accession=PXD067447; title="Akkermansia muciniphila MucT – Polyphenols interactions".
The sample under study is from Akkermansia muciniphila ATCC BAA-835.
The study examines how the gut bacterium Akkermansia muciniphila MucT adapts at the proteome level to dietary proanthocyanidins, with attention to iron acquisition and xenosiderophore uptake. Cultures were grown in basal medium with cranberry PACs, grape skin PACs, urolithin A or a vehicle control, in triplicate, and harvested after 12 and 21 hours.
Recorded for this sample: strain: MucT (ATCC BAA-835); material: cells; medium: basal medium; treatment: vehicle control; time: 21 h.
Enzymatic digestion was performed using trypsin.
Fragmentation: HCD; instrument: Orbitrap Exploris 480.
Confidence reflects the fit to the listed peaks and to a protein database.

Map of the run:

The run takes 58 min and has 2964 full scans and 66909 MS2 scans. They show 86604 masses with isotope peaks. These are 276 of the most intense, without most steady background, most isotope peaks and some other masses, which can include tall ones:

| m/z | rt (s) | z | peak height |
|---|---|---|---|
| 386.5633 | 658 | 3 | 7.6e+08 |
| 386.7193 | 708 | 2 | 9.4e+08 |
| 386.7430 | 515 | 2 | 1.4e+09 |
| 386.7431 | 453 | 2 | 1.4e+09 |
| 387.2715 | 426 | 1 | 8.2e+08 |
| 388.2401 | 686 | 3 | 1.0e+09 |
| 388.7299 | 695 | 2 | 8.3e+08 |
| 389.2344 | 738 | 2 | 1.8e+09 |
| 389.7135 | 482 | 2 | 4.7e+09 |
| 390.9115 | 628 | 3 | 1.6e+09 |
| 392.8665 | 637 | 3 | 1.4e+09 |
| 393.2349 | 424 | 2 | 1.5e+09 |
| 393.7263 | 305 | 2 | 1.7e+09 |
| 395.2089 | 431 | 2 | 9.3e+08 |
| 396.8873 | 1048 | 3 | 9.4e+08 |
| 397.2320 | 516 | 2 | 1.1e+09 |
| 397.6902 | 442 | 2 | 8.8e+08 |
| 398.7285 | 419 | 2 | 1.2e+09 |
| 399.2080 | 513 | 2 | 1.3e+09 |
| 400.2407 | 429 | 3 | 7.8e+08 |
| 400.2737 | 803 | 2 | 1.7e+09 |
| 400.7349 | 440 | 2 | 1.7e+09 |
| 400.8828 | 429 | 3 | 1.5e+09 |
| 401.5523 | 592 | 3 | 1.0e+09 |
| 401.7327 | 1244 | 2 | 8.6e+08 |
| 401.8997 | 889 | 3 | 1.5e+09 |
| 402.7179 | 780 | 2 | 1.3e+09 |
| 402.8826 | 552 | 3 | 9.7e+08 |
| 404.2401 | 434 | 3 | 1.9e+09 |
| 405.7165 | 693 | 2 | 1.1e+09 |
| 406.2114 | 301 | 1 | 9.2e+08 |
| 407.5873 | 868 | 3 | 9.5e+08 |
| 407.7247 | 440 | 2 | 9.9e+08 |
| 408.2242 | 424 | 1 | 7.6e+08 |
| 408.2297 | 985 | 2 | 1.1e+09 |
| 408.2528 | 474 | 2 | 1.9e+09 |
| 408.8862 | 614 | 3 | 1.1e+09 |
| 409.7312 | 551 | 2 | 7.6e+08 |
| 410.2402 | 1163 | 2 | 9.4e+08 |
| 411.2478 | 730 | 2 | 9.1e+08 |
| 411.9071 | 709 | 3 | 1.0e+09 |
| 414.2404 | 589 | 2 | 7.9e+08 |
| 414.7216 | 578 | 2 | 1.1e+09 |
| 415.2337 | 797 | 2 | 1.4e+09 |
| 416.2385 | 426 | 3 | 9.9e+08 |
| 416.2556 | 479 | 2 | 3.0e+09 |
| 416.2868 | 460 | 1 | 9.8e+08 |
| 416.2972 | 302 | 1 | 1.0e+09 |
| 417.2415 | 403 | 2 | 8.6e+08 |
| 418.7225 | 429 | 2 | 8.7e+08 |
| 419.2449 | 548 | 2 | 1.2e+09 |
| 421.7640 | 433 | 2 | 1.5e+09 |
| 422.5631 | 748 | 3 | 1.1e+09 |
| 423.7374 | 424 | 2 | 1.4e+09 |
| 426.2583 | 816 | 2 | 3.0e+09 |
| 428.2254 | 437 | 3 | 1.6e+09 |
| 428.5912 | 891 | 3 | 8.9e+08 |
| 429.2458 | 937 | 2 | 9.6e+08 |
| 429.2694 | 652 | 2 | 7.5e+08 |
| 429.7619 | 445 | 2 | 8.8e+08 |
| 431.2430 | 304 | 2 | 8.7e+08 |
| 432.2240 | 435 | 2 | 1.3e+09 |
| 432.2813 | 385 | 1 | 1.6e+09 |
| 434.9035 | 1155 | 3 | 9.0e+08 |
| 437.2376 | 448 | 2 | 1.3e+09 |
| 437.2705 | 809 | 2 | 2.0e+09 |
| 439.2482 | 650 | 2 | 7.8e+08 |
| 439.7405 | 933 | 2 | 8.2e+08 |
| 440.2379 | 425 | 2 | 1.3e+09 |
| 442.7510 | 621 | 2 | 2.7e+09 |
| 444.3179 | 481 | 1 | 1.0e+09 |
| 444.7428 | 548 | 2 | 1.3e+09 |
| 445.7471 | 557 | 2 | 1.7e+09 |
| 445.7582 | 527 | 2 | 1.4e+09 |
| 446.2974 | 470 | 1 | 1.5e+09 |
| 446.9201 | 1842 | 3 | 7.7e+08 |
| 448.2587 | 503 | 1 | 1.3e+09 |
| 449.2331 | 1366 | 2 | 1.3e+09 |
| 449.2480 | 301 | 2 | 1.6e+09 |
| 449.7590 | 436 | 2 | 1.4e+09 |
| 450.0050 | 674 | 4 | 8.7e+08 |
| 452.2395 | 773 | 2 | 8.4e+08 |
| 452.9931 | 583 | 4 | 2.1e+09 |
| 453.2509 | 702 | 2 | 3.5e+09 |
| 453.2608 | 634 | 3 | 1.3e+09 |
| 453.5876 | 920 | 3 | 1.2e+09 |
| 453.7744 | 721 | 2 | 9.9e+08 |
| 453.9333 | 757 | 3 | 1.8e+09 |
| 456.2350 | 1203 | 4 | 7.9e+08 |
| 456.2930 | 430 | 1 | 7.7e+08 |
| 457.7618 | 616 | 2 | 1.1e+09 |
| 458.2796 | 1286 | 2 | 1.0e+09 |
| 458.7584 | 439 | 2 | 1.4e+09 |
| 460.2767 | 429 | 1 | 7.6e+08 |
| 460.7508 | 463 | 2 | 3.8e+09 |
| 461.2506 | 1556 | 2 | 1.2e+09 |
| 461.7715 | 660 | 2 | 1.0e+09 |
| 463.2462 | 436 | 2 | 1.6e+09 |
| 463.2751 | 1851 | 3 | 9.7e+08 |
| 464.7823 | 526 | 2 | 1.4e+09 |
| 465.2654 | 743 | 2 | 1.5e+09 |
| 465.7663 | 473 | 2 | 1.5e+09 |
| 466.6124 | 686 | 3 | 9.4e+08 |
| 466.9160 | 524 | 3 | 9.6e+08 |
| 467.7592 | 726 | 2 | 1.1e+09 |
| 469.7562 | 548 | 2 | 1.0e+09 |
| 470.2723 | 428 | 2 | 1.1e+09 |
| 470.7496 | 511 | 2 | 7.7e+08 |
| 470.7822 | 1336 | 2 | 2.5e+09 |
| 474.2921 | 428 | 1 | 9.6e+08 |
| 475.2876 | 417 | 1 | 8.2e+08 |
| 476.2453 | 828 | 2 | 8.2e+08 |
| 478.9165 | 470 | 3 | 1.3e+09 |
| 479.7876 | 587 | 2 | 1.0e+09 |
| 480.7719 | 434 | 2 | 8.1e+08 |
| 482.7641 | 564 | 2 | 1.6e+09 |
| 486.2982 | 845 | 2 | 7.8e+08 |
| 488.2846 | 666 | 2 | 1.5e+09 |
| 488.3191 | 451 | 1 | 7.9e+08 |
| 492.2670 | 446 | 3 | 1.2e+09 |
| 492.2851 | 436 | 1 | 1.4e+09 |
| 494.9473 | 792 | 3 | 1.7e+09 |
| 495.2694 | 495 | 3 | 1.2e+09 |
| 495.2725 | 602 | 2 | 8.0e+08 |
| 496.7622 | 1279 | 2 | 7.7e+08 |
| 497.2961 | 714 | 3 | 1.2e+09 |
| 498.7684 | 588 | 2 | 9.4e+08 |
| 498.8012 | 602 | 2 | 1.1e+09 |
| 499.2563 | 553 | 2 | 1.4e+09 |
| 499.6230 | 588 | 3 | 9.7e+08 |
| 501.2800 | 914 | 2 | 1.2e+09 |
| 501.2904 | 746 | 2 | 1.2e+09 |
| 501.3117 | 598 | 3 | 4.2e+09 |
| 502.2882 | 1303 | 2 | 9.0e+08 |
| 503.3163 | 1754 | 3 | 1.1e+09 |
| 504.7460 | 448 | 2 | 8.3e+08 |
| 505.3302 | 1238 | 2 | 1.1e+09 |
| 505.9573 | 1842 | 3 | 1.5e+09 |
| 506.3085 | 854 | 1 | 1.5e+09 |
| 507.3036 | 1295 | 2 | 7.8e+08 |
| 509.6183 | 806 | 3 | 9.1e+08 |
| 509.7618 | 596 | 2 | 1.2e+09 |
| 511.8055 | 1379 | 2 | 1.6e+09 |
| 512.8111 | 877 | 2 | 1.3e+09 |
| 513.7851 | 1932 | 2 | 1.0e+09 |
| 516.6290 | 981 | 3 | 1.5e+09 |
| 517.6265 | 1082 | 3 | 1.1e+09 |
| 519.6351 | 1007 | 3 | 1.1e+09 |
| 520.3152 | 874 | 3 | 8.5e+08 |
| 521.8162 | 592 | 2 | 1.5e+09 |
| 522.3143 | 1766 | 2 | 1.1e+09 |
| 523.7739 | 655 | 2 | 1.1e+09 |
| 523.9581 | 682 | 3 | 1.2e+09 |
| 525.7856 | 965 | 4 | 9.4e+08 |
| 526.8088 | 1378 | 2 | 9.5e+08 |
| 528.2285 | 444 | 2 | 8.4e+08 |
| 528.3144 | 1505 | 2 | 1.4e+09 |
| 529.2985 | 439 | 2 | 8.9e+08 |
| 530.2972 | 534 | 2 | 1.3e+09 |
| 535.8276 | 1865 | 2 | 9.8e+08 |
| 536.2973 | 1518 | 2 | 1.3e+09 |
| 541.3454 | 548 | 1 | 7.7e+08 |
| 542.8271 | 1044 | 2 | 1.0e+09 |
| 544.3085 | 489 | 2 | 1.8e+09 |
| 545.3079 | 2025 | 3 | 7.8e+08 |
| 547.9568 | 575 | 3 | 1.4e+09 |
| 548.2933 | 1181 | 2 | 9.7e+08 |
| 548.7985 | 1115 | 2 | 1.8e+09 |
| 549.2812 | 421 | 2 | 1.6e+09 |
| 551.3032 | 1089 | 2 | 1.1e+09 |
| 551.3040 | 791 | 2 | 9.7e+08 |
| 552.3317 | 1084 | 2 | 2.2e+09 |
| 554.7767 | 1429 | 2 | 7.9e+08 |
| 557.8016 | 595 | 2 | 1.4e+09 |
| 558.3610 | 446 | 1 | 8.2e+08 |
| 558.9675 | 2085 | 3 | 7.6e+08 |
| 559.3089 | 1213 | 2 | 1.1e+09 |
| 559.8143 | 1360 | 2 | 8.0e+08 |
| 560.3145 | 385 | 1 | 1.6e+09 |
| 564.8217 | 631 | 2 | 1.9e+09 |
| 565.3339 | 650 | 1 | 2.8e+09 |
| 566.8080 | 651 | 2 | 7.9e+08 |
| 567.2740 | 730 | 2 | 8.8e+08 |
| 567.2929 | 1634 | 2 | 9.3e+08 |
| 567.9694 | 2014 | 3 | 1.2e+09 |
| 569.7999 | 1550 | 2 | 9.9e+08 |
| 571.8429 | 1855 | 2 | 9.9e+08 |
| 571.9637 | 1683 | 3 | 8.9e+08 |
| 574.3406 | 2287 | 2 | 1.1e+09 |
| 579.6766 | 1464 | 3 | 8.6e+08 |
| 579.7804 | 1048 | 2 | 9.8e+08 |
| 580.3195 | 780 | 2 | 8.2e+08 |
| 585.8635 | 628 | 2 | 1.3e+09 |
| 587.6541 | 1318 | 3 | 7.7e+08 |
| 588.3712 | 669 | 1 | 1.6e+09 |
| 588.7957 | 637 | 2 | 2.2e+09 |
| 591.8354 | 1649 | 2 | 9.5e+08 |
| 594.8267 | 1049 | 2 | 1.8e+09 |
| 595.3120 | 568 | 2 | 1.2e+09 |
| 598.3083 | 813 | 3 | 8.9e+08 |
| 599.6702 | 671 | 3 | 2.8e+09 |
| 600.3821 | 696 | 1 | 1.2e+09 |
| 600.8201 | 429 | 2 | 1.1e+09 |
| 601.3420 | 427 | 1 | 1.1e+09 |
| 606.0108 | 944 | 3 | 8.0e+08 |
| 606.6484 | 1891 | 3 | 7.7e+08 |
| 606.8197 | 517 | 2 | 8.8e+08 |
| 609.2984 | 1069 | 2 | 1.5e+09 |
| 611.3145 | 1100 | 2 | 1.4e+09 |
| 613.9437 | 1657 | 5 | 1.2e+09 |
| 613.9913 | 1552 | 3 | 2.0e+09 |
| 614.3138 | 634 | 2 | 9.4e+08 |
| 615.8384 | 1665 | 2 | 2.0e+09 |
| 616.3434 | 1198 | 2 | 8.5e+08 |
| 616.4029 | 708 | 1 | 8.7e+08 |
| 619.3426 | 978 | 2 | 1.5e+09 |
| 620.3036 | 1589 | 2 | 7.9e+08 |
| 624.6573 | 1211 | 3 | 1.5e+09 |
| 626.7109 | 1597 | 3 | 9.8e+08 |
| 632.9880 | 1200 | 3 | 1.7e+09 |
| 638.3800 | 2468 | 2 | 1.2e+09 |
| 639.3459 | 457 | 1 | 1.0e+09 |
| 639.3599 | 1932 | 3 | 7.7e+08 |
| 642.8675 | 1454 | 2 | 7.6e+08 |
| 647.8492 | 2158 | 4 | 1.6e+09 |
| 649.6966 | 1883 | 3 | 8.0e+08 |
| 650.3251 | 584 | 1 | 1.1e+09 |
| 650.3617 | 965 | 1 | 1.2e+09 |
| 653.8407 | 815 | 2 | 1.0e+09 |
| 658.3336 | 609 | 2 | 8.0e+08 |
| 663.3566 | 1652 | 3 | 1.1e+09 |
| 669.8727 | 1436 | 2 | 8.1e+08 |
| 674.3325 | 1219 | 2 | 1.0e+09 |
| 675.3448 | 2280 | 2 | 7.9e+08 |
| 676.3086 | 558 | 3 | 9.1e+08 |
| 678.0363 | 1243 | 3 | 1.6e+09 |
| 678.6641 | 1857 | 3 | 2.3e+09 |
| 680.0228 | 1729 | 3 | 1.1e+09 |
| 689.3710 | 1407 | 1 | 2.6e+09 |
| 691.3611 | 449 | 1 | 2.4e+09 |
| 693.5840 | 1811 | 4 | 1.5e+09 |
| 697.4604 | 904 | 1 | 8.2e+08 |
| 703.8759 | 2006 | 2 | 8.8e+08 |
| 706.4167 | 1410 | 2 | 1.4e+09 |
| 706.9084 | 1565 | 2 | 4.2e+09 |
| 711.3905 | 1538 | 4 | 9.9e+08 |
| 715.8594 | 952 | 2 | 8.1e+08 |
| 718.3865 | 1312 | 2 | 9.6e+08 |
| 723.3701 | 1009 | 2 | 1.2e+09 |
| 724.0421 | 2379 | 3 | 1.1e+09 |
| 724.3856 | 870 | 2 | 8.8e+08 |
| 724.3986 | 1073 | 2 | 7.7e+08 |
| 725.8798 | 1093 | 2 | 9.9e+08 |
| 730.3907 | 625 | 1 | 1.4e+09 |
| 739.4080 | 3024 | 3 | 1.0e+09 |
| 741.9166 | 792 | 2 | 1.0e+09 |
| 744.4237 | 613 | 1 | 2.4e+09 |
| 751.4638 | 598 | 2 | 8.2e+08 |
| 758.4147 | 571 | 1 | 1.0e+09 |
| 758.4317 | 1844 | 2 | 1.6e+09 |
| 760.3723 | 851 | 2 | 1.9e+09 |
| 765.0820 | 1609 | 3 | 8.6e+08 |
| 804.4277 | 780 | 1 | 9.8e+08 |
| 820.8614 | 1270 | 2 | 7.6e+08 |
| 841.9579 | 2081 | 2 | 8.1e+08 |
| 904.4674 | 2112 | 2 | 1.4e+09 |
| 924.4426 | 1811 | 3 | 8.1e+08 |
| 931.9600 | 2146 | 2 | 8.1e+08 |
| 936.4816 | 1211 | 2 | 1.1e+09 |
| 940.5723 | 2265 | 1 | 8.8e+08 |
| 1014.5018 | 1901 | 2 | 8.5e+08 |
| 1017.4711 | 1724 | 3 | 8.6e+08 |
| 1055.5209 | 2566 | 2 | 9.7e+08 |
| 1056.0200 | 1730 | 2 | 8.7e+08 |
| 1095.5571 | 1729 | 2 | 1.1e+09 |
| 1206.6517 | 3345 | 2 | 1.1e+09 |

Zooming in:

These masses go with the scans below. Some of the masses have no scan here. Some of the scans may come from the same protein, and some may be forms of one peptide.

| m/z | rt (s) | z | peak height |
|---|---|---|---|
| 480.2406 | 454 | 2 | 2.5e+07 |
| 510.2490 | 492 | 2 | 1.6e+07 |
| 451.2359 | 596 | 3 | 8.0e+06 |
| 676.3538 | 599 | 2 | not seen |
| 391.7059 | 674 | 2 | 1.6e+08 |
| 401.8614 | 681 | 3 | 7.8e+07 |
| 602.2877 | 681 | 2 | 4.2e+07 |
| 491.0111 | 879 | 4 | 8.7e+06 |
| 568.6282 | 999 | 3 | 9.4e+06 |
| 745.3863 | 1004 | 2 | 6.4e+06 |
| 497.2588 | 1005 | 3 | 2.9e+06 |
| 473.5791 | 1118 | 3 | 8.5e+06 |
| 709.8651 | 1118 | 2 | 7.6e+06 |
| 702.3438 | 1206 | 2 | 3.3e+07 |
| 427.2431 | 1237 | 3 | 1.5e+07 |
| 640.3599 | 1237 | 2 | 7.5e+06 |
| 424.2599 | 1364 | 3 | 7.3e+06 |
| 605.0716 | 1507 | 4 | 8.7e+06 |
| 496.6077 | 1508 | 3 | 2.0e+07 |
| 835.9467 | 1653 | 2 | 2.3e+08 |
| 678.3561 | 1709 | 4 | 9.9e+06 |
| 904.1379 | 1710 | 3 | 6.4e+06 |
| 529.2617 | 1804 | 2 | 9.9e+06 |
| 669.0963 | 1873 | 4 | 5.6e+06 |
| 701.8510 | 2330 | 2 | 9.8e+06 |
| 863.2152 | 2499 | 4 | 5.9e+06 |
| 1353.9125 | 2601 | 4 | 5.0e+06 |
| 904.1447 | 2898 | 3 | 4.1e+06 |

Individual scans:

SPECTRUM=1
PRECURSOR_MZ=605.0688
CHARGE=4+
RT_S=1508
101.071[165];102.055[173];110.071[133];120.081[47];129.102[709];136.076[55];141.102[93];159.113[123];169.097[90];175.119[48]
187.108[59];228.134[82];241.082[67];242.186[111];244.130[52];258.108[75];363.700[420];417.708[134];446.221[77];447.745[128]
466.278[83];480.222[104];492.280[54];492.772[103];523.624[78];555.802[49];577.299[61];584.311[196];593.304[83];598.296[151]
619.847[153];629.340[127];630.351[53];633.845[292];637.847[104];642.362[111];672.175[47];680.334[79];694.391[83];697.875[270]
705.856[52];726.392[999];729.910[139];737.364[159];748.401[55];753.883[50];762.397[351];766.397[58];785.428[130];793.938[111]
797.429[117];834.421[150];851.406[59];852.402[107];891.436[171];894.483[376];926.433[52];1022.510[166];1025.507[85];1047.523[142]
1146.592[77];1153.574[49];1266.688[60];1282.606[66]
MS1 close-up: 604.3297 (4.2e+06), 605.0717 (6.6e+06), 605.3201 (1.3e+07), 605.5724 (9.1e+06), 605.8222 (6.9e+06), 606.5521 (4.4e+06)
Putative IDs:
1. LKLENVHFEGVQEPAPYYRK (prob. 99%)
From: Glycosyl transferase group 1 (Amuc_2082, B2UPC0)
Interpreted peaks:
101.071  imm(Q)
102.055  imm(E)
110.071  imm(H)
120.081  imm(F)
129.102  y1-H2O+
136.076  imm(Y)
141.102  internal PA-CO
169.097  internal PA
228.134  internal VQ
242.186  b2+
258.108  internal QE
363.700  y5++
447.745  y7++
466.278  y3+
480.222  internal ENVH
555.802  b9++
584.311  b10++
629.340  y4+
633.845  b11++
697.875  b12++
726.392  y5+
753.883  b13-NH3++
762.397  b13++
797.429  y6+
894.483  y7+
1266.688  b11+

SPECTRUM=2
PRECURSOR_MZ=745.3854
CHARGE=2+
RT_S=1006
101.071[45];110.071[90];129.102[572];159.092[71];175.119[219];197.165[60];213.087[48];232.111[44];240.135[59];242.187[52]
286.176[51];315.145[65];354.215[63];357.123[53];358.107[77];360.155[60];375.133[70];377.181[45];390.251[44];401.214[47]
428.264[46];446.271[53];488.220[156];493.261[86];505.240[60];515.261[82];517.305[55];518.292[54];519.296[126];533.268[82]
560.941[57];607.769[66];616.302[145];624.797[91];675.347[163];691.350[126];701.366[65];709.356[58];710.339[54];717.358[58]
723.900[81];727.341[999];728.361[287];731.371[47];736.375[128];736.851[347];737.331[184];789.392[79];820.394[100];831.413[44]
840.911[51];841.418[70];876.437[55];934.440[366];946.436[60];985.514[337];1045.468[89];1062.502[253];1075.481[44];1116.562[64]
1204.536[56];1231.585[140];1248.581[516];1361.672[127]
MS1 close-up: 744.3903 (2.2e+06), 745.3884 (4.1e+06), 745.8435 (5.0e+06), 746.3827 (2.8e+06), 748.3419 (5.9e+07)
Putative IDs:
1. KIWQNEC[Propionamide]AGTIR (prob. 90%)
From: Uncharacterized protein (Amuc_1579, B2ULL2)
Interpreted peaks:
101.071  imm(Q)
159.092  imm(W)
175.119  y1+
242.187  b2+
357.123  internal EC[Propionamide]A-H2O
375.133  internal EC[Propionamide]A
428.264  b3+
446.271  y4+
517.305  y5+
624.797  y10++
691.350  y6+
736.375  precursor-H2O++
820.394  y7+
934.440  y8+
1045.468  y9-NH3+
1062.502  y9+
1248.581  y10+
1361.672  y11+

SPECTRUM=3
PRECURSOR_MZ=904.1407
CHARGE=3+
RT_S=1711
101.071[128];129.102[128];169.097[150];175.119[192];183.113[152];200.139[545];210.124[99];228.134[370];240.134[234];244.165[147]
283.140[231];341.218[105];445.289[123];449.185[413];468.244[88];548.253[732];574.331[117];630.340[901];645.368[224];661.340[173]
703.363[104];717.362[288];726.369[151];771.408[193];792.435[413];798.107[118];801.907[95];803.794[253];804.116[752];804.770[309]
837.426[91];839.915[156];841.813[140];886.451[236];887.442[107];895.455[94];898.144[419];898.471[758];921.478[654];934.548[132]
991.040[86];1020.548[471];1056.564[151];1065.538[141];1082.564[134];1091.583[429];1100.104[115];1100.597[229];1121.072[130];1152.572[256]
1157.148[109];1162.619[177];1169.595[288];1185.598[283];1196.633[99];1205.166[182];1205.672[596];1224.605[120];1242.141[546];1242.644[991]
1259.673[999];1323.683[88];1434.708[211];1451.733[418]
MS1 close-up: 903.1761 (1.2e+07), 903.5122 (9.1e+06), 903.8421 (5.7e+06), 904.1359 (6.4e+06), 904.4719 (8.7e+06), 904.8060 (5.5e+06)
Putative IDs:
1. QVLEEMRPVSPGQPAAVEFAEAAKR (prob. 99%)
From: Uncharacterized protein (Amuc_1579, B2ULL2)
Interpreted peaks:
101.071  a1+
169.097  internal PA
175.119  y1+
200.139  a2+
210.124  b2-H2O+
228.134  b2+
240.134  internal PAA
283.140  internal PGQ
341.218  b3+
445.289  y4+
468.244  internal PAAVE
574.331  y5+
630.340  y12++
645.368  y6+
717.362  b13-H2O++
726.369  b13++
771.408  y15++
792.435  y7+
801.907  b15-NH3++
837.426  b16-NH3++
886.451  b7+
921.478  y8+
991.040  y19++
1020.548  y9+
1056.564  y20++
1065.538  b9-NH3+
1082.564  b9+
1091.583  y10+
1121.072  y21++
1152.572  b10-NH3+
1162.619  y11+
1169.595  b10+
1185.598  y22++
1242.141  y23++
1242.644  y12-NH3+
1259.673  y12+
1323.683  b12+
1434.708  b13-NH3+
1451.733  b13+

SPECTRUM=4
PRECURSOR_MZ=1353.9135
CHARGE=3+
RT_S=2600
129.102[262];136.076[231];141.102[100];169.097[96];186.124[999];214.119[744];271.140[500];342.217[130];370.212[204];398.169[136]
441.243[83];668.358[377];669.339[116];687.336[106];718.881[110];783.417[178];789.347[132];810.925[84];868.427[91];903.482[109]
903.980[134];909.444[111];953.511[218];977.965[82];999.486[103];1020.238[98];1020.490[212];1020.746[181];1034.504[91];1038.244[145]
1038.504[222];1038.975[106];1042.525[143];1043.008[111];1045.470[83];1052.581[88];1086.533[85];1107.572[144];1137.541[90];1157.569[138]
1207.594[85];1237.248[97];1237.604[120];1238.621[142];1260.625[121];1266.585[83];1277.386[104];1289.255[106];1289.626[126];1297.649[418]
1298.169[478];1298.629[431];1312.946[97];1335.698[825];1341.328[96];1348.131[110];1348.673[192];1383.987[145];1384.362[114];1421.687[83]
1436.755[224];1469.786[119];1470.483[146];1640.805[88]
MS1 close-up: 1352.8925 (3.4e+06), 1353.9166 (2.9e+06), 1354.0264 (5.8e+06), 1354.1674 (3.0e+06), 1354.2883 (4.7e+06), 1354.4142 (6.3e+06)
Putative IDs: no peptide assigned

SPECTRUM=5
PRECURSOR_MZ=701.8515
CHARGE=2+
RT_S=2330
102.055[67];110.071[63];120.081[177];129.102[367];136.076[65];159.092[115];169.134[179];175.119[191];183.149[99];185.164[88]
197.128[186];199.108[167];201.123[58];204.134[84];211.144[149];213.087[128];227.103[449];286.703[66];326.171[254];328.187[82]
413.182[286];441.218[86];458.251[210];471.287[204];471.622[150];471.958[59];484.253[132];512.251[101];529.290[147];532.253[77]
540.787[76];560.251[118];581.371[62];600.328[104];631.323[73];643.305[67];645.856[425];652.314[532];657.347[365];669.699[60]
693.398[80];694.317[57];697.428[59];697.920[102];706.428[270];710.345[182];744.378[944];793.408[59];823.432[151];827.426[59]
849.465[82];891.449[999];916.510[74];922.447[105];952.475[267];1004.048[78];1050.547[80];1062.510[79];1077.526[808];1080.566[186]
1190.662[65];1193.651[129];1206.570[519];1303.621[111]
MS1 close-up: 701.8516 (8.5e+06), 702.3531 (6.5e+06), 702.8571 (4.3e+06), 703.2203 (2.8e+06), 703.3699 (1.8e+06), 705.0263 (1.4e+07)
Putative IDs:
1. VPEWFSGAAPWR (prob. 99%)
From: Uncharacterized protein (Amuc_1579, B2ULL2)
Interpreted peaks:
102.055  imm(E)
120.081  imm(F)
159.092  imm(W)
169.134  a2+
175.119  y1+
197.128  b2+
199.108  internal PE-CO
227.103  internal PE
326.171  b3+
413.182  internal PEW
458.251  y3+
484.253  a4+
512.251  b4+
529.290  y4+
560.251  internal PEWF
600.328  y5+
643.305  y11-H2O++
652.314  y11++
657.347  y6+
744.378  y7+
891.449  y8+
1077.526  y9+
1206.570  y10+
1303.621  y11+

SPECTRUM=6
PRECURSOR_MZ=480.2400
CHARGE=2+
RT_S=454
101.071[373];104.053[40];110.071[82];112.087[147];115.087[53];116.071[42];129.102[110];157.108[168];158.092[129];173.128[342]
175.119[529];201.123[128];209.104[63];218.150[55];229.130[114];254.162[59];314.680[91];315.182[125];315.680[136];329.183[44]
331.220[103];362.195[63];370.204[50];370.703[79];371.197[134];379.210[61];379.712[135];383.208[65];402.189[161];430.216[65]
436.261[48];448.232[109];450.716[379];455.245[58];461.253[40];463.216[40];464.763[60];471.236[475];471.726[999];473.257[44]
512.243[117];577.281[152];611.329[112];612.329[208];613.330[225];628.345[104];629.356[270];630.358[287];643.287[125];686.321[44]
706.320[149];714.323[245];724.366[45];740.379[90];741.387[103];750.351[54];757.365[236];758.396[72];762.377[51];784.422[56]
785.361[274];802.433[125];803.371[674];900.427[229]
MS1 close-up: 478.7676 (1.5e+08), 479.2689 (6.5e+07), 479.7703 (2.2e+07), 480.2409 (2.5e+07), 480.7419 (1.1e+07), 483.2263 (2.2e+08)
Putative IDs:
1. RPEEMAAR (prob. 99%)
From: Uncharacterized protein (Amuc_1579, B2ULL2)
Interpreted peaks:
104.053  imm(M)
112.087  imm(R-NH3)
157.108  y1-H2O+
158.092  y1-NH3+
175.119  y1+
229.130  y2-NH3+
254.162  b2+
383.208  b3+
402.189  y7++
448.232  y4+
471.236  precursor-H2O++
471.726  precursor-NH3++
512.243  b4+
577.281  y5+
643.287  b5+
706.320  y6+
714.323  b6+
757.365  a7+
785.361  b7+
803.371  y7+

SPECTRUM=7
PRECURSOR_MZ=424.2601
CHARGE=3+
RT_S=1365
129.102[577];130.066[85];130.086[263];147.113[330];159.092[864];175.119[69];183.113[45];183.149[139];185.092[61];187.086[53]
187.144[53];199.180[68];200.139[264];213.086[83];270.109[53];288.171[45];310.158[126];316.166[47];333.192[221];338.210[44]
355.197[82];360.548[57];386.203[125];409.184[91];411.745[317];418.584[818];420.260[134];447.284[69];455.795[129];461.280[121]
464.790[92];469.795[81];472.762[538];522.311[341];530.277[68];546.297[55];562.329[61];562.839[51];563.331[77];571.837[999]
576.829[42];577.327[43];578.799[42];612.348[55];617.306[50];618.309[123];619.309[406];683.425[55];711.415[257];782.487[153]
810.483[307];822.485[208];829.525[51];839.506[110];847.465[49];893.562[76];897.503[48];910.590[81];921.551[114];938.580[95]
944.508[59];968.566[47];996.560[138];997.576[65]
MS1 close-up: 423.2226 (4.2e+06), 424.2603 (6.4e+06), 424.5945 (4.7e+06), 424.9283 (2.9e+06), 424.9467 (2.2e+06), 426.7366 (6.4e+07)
Putative IDs:
1. KVDRLLNVWK (prob. 99%)
From: Glycosyl transferase group 1 (Amuc_2082, B2UPC0)
Interpreted peaks:
129.102  y1-H2O+
130.086  y1-NH3+
147.113  y1+
159.092  imm(W)
316.166  y2-NH3+
333.192  y2+
411.745  b7-NH3++
418.584  precursor-NH3+++
420.260  b7++
461.280  b8-NH3++
464.790  y7++
469.795  b8++
522.311  y8++
546.297  y4+
562.839  b9++
563.331  y9-NH3++
571.837  y9++
822.485  b7-NH3+
839.506  b7+
921.551  b8-NH3+
938.580  b8+

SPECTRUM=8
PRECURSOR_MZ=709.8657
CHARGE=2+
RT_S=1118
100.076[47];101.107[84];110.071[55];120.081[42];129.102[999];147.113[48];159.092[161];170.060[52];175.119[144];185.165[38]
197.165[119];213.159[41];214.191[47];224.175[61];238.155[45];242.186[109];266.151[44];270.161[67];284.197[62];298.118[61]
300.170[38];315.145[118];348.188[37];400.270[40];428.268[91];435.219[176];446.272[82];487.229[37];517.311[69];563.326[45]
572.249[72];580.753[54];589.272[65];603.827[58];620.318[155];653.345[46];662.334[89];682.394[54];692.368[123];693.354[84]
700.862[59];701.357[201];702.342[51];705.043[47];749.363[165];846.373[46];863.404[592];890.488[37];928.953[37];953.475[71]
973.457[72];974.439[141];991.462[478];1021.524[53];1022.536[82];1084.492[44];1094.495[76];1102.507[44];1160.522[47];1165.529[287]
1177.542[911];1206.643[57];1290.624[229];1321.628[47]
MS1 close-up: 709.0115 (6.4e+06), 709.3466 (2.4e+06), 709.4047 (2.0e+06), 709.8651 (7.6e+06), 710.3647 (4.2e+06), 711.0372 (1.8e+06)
Against scan 2, the neutral mass is about 71.04 Da lighter. Recurring here: scan 2's b2+, b3+, y1+, y4+ and y5+. Moved by the same mass: scan 2's y6+ to 620.318, y7+ to 749.363, y8+ to 863.404, y9+ to 991.462, y10+ to 1177.542.
Putative IDs:
1. KIWQNECAGTIR (prob. 99%)
From: Uncharacterized protein (Amuc_1579, B2ULL2)
Interpreted peaks:
101.107  a1+
159.092  imm(W)
175.119  y1+
214.191  a2+
224.175  b2-H2O+
242.186  b2+
300.170  internal IW
315.145  internal WQ
400.270  a3+
428.268  b3+
446.272  y4+
487.229  b8++
517.311  y5+
589.272  y10++
620.318  y6+
653.345  b5-NH3+
700.862  precursor-H2O++
701.357  precursor-NH3++
749.363  y7+
846.373  y8-NH3+
863.404  y8+
973.457  b8+
974.439  y9-NH3+
991.462  y9+
1160.522  y10-NH3+
1177.542  y10+
1290.624  y11+

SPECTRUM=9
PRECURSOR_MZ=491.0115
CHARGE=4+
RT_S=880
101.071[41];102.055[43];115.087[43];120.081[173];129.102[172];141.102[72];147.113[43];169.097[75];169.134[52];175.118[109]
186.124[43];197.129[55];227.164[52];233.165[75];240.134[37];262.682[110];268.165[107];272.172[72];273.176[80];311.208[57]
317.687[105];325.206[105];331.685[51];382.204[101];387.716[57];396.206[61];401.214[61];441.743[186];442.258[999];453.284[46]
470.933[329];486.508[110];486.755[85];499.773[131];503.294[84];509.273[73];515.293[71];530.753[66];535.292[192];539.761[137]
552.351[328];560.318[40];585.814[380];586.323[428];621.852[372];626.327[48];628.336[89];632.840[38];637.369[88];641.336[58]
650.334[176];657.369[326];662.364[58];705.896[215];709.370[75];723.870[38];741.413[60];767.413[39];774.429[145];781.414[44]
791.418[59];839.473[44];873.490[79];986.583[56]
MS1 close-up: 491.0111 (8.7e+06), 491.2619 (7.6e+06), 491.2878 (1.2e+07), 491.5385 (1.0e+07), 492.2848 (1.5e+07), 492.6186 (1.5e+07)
Putative IDs:
1. TRKEFETADVRGGLPER (prob. 99%)
From: Uncharacterized protein (Amuc_1579, B2ULL2)
Interpreted peaks:
102.055  imm(E)
120.081  imm(F)
175.118  y1+
268.165  internal GLP
331.685  b5++
396.206  b6++
401.214  y3+
442.258  y8++
486.508  precursor-H2O++++
486.755  precursor-NH3++++
499.773  y9++
515.293  b4+
530.753  b9-H2O++
535.292  y10++
539.761  b9++
585.814  y11++
628.336  y6+
641.336  y12-H2O++
650.334  y12++
662.364  b5+
723.870  y13++
767.413  y7-NH3+
Further peaks fit a co-eluting peptide: VGKPVAPAAGQLVHKGSFAK (4+), giving y1+ 147.113, y5+ 509.273, b6+ 552.351, y6+ 637.369, y7+ 774.429, y8+ 873.490, y9+ 986.583

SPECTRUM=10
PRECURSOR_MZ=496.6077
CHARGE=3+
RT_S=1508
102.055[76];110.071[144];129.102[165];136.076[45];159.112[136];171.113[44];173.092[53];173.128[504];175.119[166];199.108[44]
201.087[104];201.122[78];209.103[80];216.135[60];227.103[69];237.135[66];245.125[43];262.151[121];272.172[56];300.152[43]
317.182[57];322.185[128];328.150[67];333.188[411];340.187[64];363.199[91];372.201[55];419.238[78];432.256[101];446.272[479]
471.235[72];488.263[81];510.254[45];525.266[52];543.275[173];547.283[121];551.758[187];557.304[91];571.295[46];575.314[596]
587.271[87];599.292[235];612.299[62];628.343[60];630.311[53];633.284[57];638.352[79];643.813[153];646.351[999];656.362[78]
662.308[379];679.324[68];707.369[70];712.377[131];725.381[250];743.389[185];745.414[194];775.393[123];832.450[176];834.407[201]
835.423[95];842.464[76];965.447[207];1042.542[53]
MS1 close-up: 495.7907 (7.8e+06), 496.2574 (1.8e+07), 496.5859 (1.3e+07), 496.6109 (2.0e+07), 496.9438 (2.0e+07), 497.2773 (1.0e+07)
Putative IDs:
1. SKTPEISVAELASR (prob. 99%)
From: Phosphoesterase RecJ domain protein (Amuc_0750, B2UQ51)
Interpreted peaks:
102.055  imm(E)
171.113  internal VA
173.092  internal AE-CO
173.128  internal IS-CO
175.119  y1+
199.108  b2-NH3+
201.087  internal AE
201.122  internal IS
216.135  b2+
227.103  internal PE
245.125  y2-NH3+
262.151  y2+
300.152  b3-NH3+
317.182  b3+
328.150  internal TPE
333.188  y3+
340.187  internal PEI
363.199  b7-H2O++
372.201  b7++
446.272  y4+
525.266  b5-H2O+
543.275  b5+
557.304  y5-H2O+
575.314  y5+
628.343  y6-H2O+
638.352  b6-H2O+
646.351  y6+
656.362  b6+
725.381  b7-H2O+
743.389  b7+
745.414  y7+
832.450  y8+
842.464  b8+
1042.542  b10+

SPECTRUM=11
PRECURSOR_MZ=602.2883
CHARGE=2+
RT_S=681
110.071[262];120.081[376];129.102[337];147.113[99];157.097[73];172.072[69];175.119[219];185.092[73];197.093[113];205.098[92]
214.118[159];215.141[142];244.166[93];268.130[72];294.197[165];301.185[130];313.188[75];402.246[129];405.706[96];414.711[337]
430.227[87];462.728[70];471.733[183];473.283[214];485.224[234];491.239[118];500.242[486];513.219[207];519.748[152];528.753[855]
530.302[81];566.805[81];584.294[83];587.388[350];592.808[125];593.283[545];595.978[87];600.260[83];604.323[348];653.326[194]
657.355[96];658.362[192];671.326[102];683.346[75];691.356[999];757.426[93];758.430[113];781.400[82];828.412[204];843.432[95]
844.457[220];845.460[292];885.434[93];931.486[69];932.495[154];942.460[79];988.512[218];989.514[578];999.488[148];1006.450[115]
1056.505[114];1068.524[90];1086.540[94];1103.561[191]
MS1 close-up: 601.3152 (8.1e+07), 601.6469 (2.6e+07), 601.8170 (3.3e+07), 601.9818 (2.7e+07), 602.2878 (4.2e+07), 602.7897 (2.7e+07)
Putative IDs:
1. FGGGGHSMAAGVR (prob. 99%)
From: Phosphoesterase RecJ domain protein (Amuc_0750, B2UQ51)
Interpreted peaks:
110.071  imm(H)
120.081  imm(F)
129.102  internal GV-CO
157.097  internal GV
172.072  internal GGG
175.119  y1+
205.098  b2+
402.246  y4+
405.706  y8-H2O++
414.711  y8++
462.728  y10-H2O++
471.733  y10++
473.283  y5+
485.224  a6+
491.239  y11-H2O++
500.242  y11++
513.219  b6+
519.748  y12-H2O++
528.753  y12++
593.283  precursor-H2O++
604.323  y6+
691.356  y7+
828.412  y8+
885.434  y9+
942.460  y10+
999.488  y11+
1056.505  y12+

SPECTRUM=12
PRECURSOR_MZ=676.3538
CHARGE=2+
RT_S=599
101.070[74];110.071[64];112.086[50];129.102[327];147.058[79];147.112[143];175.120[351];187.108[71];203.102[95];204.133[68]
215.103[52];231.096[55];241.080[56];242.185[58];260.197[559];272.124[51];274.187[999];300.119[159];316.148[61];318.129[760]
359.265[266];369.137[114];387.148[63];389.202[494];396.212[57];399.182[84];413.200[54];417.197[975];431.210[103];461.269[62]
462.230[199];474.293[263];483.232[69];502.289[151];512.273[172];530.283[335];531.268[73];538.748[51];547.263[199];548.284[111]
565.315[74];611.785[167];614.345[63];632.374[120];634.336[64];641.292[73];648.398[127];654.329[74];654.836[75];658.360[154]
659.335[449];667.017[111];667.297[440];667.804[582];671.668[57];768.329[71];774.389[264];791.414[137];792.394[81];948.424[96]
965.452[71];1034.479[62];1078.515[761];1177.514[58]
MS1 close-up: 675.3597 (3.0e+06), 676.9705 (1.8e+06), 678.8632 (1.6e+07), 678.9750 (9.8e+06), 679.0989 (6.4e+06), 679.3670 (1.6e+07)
Putative IDs:
1. TRKEFETADVR (prob. 50%)
2. STEVIGAFASELK (prob. 10%)
Another sequence also explains some of the peaks.
From: Uncharacterized protein (Amuc_1579, B2ULL2), if the peptide is right
Interpreted peaks (top candidate):
112.086  imm(R-NH3)
175.120  y1+
274.187  y2+
396.212  b6++
774.389  b6-NH3+
791.414  b6+
948.424  y8-H2O+
1078.515  b9+

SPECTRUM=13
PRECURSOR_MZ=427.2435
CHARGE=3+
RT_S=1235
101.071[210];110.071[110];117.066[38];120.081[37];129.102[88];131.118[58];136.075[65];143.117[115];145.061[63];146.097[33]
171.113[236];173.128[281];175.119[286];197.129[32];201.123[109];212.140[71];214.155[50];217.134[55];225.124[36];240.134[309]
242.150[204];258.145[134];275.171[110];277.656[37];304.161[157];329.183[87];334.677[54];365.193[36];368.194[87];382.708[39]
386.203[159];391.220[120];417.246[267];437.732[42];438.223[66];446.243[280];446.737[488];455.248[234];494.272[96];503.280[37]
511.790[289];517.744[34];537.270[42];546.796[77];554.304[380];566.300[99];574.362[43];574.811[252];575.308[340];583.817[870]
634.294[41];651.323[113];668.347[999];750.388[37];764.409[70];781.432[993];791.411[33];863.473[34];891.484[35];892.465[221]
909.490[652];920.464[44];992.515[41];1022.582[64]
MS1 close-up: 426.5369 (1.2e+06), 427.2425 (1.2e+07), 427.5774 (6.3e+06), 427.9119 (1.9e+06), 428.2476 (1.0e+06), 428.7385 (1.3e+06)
Putative IDs:
1. IGSLQINHLER (prob. 99%)
From: Uncharacterized protein (Amuc_2155, B2UPT5)
Interpreted peaks:
101.071  imm(Q)
110.071  imm(H)
117.066  internal GS-CO
143.117  a2+
145.061  internal GS
171.113  b2+
173.128  internal SL-CO
175.119  y1+
201.123  internal SL
214.155  internal LQ-CO
240.134  b3-H2O+
242.150  internal LQ
258.145  b3+
277.656  y4++
304.161  y2+
329.183  internal SLQ
334.677  y5++
365.193  internal INH
382.708  y6-NH3++
386.203  internal GSLQ
391.220  y6++
417.246  y3+
446.243  y7-H2O++
446.737  y7-NH3++
455.248  y7++
503.280  y8-NH3++
511.790  y8++
546.796  y9-NH3++
554.304  y4+
574.811  y10-H2O++
575.308  y10-NH3++
583.817  y10++
651.323  y5-NH3+
668.347  y5+
764.409  y6-NH3+
781.432  y6+
863.473  b8+
891.484  y7-H2O+
892.465  y7-NH3+
909.490  y7+
1022.582  y8+

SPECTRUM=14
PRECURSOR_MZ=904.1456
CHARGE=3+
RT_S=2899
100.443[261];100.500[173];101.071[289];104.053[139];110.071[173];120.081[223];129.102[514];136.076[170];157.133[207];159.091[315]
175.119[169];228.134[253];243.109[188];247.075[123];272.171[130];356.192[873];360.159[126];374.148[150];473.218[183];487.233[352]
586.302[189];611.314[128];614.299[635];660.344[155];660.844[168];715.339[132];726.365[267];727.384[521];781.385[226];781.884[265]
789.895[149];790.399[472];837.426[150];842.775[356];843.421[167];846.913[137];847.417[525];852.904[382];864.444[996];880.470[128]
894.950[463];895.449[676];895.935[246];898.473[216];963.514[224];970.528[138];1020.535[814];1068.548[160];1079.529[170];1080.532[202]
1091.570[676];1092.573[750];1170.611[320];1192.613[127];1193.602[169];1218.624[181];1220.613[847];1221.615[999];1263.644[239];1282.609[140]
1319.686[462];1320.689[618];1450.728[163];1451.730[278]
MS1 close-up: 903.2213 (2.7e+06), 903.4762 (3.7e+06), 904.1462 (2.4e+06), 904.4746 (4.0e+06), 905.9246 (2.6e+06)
Same precursor as scan 3, but 20 min later. Shared peaks include that scan's b2+, b13+, b13++, y1+, y9+ and y10+.
Putative IDs:
1. QVLEEMRPVSPGQPAAVEFAEAAKR (prob. 90%)
From: Uncharacterized protein (Amuc_1579, B2ULL2)
Interpreted peaks:
101.071  a1+
104.053  imm(M)
120.081  imm(F)
175.119  y1+
228.134  b2+
726.365  b13++
837.426  b16-NH3++
864.444  y17++
895.449  b17++
898.473  precursor-NH3+++
1020.535  y9+
1091.570  y10+
1092.573  y10+ isotope
1451.730  b13+

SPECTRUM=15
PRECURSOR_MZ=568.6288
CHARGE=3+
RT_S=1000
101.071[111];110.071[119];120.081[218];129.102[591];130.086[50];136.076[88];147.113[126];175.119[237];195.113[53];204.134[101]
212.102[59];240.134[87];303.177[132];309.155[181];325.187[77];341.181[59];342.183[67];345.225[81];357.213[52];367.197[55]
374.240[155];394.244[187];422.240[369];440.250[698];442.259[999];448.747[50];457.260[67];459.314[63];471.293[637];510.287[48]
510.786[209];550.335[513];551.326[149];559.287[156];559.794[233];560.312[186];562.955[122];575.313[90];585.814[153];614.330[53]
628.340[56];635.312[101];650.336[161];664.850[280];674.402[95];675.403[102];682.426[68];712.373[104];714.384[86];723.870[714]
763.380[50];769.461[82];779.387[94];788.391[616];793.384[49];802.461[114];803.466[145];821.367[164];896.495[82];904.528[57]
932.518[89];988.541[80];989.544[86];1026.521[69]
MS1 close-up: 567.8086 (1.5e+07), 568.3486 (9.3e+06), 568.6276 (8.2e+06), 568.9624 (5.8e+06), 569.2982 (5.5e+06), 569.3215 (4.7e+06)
Compared with scan 9, the neutral mass is about 257.15 Da lighter. The peaks in common include that scan's y1+, y6+, y8++, y11++, y12++ and y13++.
Putative IDs:
1. KEFETADVRGGLPER (prob. 99%)
From: Uncharacterized protein (Amuc_1579, B2ULL2)
Interpreted peaks:
120.081  imm(F)
175.119  y1+
240.134  b2-H2O+
325.187  internal GGLP
442.259  y8++
562.955  precursor-NH3+++
585.814  y11++
628.340  y6+
650.336  y12++
723.870  y13++
779.387  y14-H2O++
788.391  y14++
821.367  b7+
Further peaks fit a co-eluting peptide: LRGEIISYGK (2+), giving y1+ 147.113, y2+ 204.134, y3+ 367.197, b6+ 682.426, b7+ 769.461, b8+ 932.518, b9+ 989.544

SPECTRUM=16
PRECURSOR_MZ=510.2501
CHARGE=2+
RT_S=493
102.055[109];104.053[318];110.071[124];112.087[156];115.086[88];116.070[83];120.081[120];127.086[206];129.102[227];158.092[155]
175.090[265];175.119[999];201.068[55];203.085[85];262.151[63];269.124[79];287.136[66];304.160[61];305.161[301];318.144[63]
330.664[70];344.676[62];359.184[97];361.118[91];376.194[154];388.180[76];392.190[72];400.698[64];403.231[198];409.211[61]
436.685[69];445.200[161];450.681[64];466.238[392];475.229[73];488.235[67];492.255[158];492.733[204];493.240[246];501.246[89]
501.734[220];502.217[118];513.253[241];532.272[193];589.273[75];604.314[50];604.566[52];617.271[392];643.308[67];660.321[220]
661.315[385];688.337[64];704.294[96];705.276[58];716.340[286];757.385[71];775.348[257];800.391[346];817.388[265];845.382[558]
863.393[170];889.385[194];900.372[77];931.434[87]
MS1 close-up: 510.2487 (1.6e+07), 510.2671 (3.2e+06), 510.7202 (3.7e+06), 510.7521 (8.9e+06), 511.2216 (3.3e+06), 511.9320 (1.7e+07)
Putative IDs:
1. AMREEVER (prob. 99%)
From: Phosphoesterase RecJ domain protein (Amuc_0750, B2UQ51)
Interpreted peaks:
102.055  imm(E)
104.053  imm(M)
112.087  imm(R-NH3)
158.092  y1-NH3+
175.090  a2+
175.119  y1+
203.085  b2+
287.136  y2-NH3+
304.160  y2+
359.184  b3+
400.698  y6-NH3++
403.231  y3+
409.211  y6++
501.246  precursor-H2O++
501.734  precursor-NH3++
532.272  y4+
589.273  a5+
617.271  b5+
643.308  y5-H2O+
661.315  y5+
716.340  b6+
800.391  y6-NH3+
817.388  a7+
845.382  b7+
931.434  y7-NH3+
Further peaks fit a co-eluting peptide: MNDFHNSR (2+), giving y2+ 262.151, b3+ 361.118, y3+ 376.194, y4+ 513.253, y5+ 660.321, y6+ 775.348, y7+ 889.385

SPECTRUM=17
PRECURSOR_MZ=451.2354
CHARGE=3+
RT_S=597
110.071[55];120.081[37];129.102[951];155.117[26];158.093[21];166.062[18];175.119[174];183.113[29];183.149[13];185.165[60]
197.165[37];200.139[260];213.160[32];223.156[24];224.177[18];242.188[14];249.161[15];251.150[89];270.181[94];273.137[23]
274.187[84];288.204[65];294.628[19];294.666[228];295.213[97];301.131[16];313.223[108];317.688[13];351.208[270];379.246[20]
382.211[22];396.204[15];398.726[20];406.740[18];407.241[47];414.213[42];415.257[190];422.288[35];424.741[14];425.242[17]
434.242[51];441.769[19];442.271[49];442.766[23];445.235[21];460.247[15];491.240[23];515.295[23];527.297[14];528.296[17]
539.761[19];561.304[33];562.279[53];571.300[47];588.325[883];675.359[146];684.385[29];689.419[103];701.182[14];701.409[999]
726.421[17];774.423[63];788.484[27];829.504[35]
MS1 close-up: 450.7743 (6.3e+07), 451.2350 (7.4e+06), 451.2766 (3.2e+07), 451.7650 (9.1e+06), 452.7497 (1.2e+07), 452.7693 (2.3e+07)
Against scan 9, this peptide measures about 609.33 Da lighter. Shared peaks include scan 9's b4+, b6++, b9++ and y1+.
Putative IDs:
1. TRKEFETADVR (prob. 90%)
From: Uncharacterized protein (Amuc_1579, B2ULL2)
Interpreted peaks:
120.081  imm(F)
158.093  y1-NH3+
175.119  y1+
274.187  y2+
396.204  b6++
445.235  precursor-H2O+++
460.247  y4+
515.295  b4+
539.761  b9++
561.304  y5+

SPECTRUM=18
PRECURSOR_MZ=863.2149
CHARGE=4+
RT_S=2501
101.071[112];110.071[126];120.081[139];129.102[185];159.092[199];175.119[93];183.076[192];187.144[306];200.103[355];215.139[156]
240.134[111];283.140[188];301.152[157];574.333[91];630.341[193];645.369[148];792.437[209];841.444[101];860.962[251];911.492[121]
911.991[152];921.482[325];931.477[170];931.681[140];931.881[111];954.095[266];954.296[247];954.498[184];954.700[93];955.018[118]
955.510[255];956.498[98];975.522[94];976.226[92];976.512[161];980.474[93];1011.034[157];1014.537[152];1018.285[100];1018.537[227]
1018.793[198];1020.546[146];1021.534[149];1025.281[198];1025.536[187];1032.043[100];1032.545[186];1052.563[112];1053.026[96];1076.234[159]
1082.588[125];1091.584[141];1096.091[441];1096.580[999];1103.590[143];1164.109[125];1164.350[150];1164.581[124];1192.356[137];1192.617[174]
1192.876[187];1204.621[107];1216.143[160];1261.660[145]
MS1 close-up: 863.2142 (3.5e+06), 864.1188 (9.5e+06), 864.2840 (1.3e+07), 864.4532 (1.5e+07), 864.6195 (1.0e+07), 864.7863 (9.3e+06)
Compared with scan 14, this peptide measures about 739.42 Da heavier. Shared peaks include that scan's y1+, y9+ and y10+.
Putative IDs:
1. GIGWGLRQVLEEMRPVSPGQPAAVEFAEAAKR (prob. 90%)
From: Uncharacterized protein (Amuc_1579, B2ULL2)
Interpreted peaks:
101.071  imm(Q)
120.081  imm(F)
159.092  imm(W)
175.119  y1+
240.134  internal PAA
283.140  internal PGQ
574.333  y5+
630.341  y12++
645.369  y6+
792.437  y7+
911.492  b16++
911.991  b16++ isotope
921.482  y8+
955.018  b17++
1020.546  y9+
1032.043  b19++
1032.545  b19++ isotope
1091.584  y10+

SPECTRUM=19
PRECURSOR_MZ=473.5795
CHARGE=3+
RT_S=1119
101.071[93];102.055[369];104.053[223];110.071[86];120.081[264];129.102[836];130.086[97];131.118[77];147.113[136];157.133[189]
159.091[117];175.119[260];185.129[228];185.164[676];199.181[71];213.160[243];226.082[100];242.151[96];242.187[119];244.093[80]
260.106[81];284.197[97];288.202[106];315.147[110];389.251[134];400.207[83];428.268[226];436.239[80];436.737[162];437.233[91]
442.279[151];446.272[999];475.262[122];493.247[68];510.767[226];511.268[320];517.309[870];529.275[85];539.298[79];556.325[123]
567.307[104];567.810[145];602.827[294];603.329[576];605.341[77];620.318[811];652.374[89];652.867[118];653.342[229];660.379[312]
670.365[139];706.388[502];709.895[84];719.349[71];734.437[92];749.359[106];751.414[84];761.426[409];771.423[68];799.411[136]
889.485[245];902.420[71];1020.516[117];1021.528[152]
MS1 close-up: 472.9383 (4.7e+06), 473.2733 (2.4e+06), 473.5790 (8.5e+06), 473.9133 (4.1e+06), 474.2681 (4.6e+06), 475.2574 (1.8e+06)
The same neutral mass as scan 8, at another charge and at about the same time. Shared peaks include scan 8's b2+, b3+, y1+, y4+, y5+, y6+ and y7+.
Putative IDs:
1. KIWQNECAGTIR (prob. 99%)
From: Uncharacterized protein (Amuc_1579, B2ULL2)
Interpreted peaks:
101.071  imm(Q)
102.055  imm(E)
159.091  imm(W)
175.119  y1+
242.187  b2+
288.202  y2+
389.251  y3+
400.207  b6++
428.268  b3+
446.272  y4+
517.309  y5+
539.298  b4-NH3+
556.325  b4+
620.318  y6+
653.342  b5-NH3+
670.365  b5+
749.359  y7+
799.411  b6+
902.420  b7+

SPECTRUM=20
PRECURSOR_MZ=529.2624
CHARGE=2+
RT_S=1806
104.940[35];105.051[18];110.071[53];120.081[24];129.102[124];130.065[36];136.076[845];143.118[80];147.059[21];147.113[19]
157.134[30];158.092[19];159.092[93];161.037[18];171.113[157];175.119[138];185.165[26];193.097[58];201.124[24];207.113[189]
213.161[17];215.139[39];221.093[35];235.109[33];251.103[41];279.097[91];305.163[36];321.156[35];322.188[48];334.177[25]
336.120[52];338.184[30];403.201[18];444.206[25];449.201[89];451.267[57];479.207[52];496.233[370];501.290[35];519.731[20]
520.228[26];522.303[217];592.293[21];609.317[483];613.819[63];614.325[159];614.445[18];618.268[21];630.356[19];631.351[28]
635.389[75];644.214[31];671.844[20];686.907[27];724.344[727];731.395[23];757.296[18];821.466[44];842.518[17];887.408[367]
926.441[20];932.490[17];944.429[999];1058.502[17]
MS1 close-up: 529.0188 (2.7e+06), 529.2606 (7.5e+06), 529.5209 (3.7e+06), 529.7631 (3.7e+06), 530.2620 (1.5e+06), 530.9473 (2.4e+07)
Putative IDs: no confident match

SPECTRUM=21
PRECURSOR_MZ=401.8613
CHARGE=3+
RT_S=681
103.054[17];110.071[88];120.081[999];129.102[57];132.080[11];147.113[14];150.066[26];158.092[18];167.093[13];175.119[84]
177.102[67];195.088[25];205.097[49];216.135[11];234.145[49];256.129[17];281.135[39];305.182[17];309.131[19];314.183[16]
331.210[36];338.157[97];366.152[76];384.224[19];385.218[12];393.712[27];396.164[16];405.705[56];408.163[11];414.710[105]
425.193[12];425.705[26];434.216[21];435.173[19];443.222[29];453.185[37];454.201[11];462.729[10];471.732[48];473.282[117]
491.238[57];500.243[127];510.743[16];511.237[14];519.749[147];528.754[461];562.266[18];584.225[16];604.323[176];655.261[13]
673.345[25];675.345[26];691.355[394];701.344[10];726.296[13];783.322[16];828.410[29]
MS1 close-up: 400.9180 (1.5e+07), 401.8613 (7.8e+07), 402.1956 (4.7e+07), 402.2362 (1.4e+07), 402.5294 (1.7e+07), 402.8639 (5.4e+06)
The same neutral mass as scan 11, at another charge and at about the same time. Recurring here: that scan's y5+, y6+, y7+, y8+, y8++, y10++, y11++ and y12++.
Putative IDs:
1. FGGGGHSMAAGVR (prob. 99%)
From: Phosphoesterase RecJ domain protein (Amuc_0750, B2UQ51)
Interpreted peaks:
110.071  imm(H)
120.081  imm(F)
158.092  y1-NH3+
167.093  internal GH-CO
175.119  y1+
177.102  a2+
195.088  internal GH
205.097  b2+
309.131  internal GGGH
314.183  y3-NH3+
331.210  y3+
366.152  b8++
385.218  y4-NH3+
405.705  y8-H2O++
414.710  y8++
434.216  y9-H2O++
443.222  y9++
462.729  y10-H2O++
471.732  y10++
473.282  y5+
491.238  y11-H2O++
500.243  y11++
519.749  y12-H2O++
528.754  y12++
604.323  y6+
673.345  y7-H2O+
691.355  y7+
828.410  y8+

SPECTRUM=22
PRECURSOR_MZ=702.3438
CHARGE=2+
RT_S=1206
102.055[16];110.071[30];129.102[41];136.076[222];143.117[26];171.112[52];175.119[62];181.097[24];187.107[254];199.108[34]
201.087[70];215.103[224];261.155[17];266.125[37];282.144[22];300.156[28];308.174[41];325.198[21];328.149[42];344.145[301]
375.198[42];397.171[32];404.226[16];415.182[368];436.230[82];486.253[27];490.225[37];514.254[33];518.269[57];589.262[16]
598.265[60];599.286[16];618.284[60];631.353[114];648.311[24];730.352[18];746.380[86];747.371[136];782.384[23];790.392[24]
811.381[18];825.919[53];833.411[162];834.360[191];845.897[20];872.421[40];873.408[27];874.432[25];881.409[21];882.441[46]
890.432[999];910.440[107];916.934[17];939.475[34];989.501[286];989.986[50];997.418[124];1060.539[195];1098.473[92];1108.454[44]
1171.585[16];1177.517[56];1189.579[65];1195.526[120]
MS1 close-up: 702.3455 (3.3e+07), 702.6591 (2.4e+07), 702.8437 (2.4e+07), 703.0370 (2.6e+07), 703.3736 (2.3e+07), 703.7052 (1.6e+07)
Putative IDs:
1. DVEAVGSDINSAAR (prob. 99%)
From: Entericidin EcnAB (Amuc_0580, B2UPE0)
Interpreted peaks:
102.055  imm(E)
175.119  y1+
187.107  a2+
201.087  internal EA
215.103  b2+
282.144  internal VEA-H2O
300.156  internal VEA
344.145  b3+
397.171  b4-H2O+
404.226  y4+
415.182  b4+
486.253  y10-H2O++
514.254  b5+
518.269  y5+
631.353  y6+
746.380  y7+
833.411  y8+
872.421  y9-H2O+
873.408  y9-NH3+
890.432  y9+
989.501  y10+
1060.539  y11+
1189.579  y12+
Further peaks fit a co-eluting peptide: GIHQPDVYPTYSEQDAER (3+), giving b2+ 171.112, b3+ 308.174, y3+ 375.198, b4+ 436.230, y4+ 490.225, y5+ 618.284, b6+ 648.311, y7+ 834.360, b8+ 910.440, y8+ 997.418, y9+ 1098.473, y10+ 1195.526

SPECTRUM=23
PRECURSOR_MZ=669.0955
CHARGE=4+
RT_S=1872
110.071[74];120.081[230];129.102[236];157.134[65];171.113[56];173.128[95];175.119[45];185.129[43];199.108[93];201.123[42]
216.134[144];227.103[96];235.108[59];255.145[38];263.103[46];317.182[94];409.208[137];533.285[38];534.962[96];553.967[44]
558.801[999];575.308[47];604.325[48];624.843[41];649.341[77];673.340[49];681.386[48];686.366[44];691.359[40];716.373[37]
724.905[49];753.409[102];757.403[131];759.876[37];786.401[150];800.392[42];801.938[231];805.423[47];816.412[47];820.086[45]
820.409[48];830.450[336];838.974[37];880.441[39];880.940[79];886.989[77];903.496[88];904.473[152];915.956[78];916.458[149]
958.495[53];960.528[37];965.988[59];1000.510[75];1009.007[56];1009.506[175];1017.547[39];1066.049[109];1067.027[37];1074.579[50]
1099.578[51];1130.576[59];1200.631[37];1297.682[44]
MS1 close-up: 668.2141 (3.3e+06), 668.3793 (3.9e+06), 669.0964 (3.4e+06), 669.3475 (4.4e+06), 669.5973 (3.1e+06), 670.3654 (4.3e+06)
Putative IDs:
1. SKTPEISVAELASRFGGGGHSMAAGVR as its M+1 isotope (prob. 85%)
From: Phosphoesterase RecJ domain protein (Amuc_0750, B2UQ51)
Interpreted peaks:
110.071  imm(H)
120.081  imm(F)
175.119  y1+
199.108  b2-NH3+
216.134  b2+
317.182  b3+
604.325  y6+
673.340  y7-H2O+
691.359  y7+
800.392  b25+++
880.441  y18++
880.940  y18++ isotope
915.956  y19++
916.458  y19++ isotope
1009.007  y21++
1009.506  y21++ isotope

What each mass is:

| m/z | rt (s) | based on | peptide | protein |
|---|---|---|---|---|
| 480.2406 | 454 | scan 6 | RPEEMAAR | Uncharacterized protein (B2ULL2) |
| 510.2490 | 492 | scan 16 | AMREEVER | Phosphoesterase RecJ domain protein (B2UQ51) |
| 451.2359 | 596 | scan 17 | TRKEFETADVR | Uncharacterized protein (B2ULL2) |
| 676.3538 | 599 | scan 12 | TRKEFETADVR (only a guess) | Uncharacterized protein (B2ULL2), if the peptide is right |
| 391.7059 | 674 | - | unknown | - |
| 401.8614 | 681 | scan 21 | FGGGGHSMAAGVR | Phosphoesterase RecJ domain protein (B2UQ51) |
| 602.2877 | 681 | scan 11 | FGGGGHSMAAGVR | Phosphoesterase RecJ domain protein (B2UQ51) |
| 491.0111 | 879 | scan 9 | TRKEFETADVRGGLPER | Uncharacterized protein (B2ULL2) |
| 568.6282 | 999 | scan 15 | KEFETADVRGGLPER | Uncharacterized protein (B2ULL2) |
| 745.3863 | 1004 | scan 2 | KIWQNEC[Propionamide]AGTIR | Uncharacterized protein (B2ULL2) |
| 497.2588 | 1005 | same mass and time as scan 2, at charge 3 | KIWQNEC[Propionamide]AGTIR | Uncharacterized protein (B2ULL2) |
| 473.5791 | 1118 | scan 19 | KIWQNECAGTIR | Uncharacterized protein (B2ULL2) |
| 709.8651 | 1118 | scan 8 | KIWQNECAGTIR | Uncharacterized protein (B2ULL2) |
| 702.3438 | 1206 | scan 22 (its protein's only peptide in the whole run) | DVEAVGSDINSAAR | Entericidin EcnAB (B2UPE0) (rests on one peptide) |
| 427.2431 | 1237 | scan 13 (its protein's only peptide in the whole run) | IGSLQINHLER | Uncharacterized protein (B2UPT5) (rests on one peptide) |
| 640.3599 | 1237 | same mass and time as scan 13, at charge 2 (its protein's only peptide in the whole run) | IGSLQINHLER | Uncharacterized protein (B2UPT5) (rests on one peptide) |
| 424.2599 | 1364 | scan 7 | KVDRLLNVWK | Glycosyl transferase group 1 (B2UPC0) |
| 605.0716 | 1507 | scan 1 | LKLENVHFEGVQEPAPYYRK | Glycosyl transferase group 1 (B2UPC0) |
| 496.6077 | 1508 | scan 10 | SKTPEISVAELASR | Phosphoesterase RecJ domain protein (B2UQ51) |
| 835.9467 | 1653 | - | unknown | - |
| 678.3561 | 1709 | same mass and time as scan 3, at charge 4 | QVLEEMRPVSPGQPAAVEFAEAAKR | Uncharacterized protein (B2ULL2) |
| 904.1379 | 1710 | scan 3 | QVLEEMRPVSPGQPAAVEFAEAAKR | Uncharacterized protein (B2ULL2) |
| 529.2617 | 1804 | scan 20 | unknown | - |
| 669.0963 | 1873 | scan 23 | SKTPEISVAELASRFGGGGHSMAAGVR as its M+1 isotope | Phosphoesterase RecJ domain protein (B2UQ51) |
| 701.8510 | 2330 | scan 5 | VPEWFSGAAPWR | Uncharacterized protein (B2ULL2) |
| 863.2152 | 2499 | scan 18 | GIGWGLRQVLEEMRPVSPGQPAAVEFAEAAKR | Uncharacterized protein (B2ULL2) |
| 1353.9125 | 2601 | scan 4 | unknown | - |
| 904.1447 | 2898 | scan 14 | QVLEEMRPVSPGQPAAVEFAEAAKR | Uncharacterized protein (B2ULL2) |

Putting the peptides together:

- Scans 1 and 7: 2 peptides of Glycosyl transferase group 1 (Amuc_2082, B2UPC0). These scans cover residues 229-238 and 268-287 of its 384 residues.
- Scans 2, 3, 5, 6, 8, 9, 14, 15, 17, 18 and 19: 8 peptides of Uncharacterized protein (Amuc_1579, B2ULL2). These scans cover residues 60-71, 119-147, 182-189 and 222-253 of its 286 residues. Scan 12 may belong here too.
- Scans 10, 11, 16, 21 and 23: 4 peptides of Phosphoesterase RecJ domain protein (Amuc_0750, B2UQ51). These scans cover residues 282-308 and 323-330 of its 337 residues.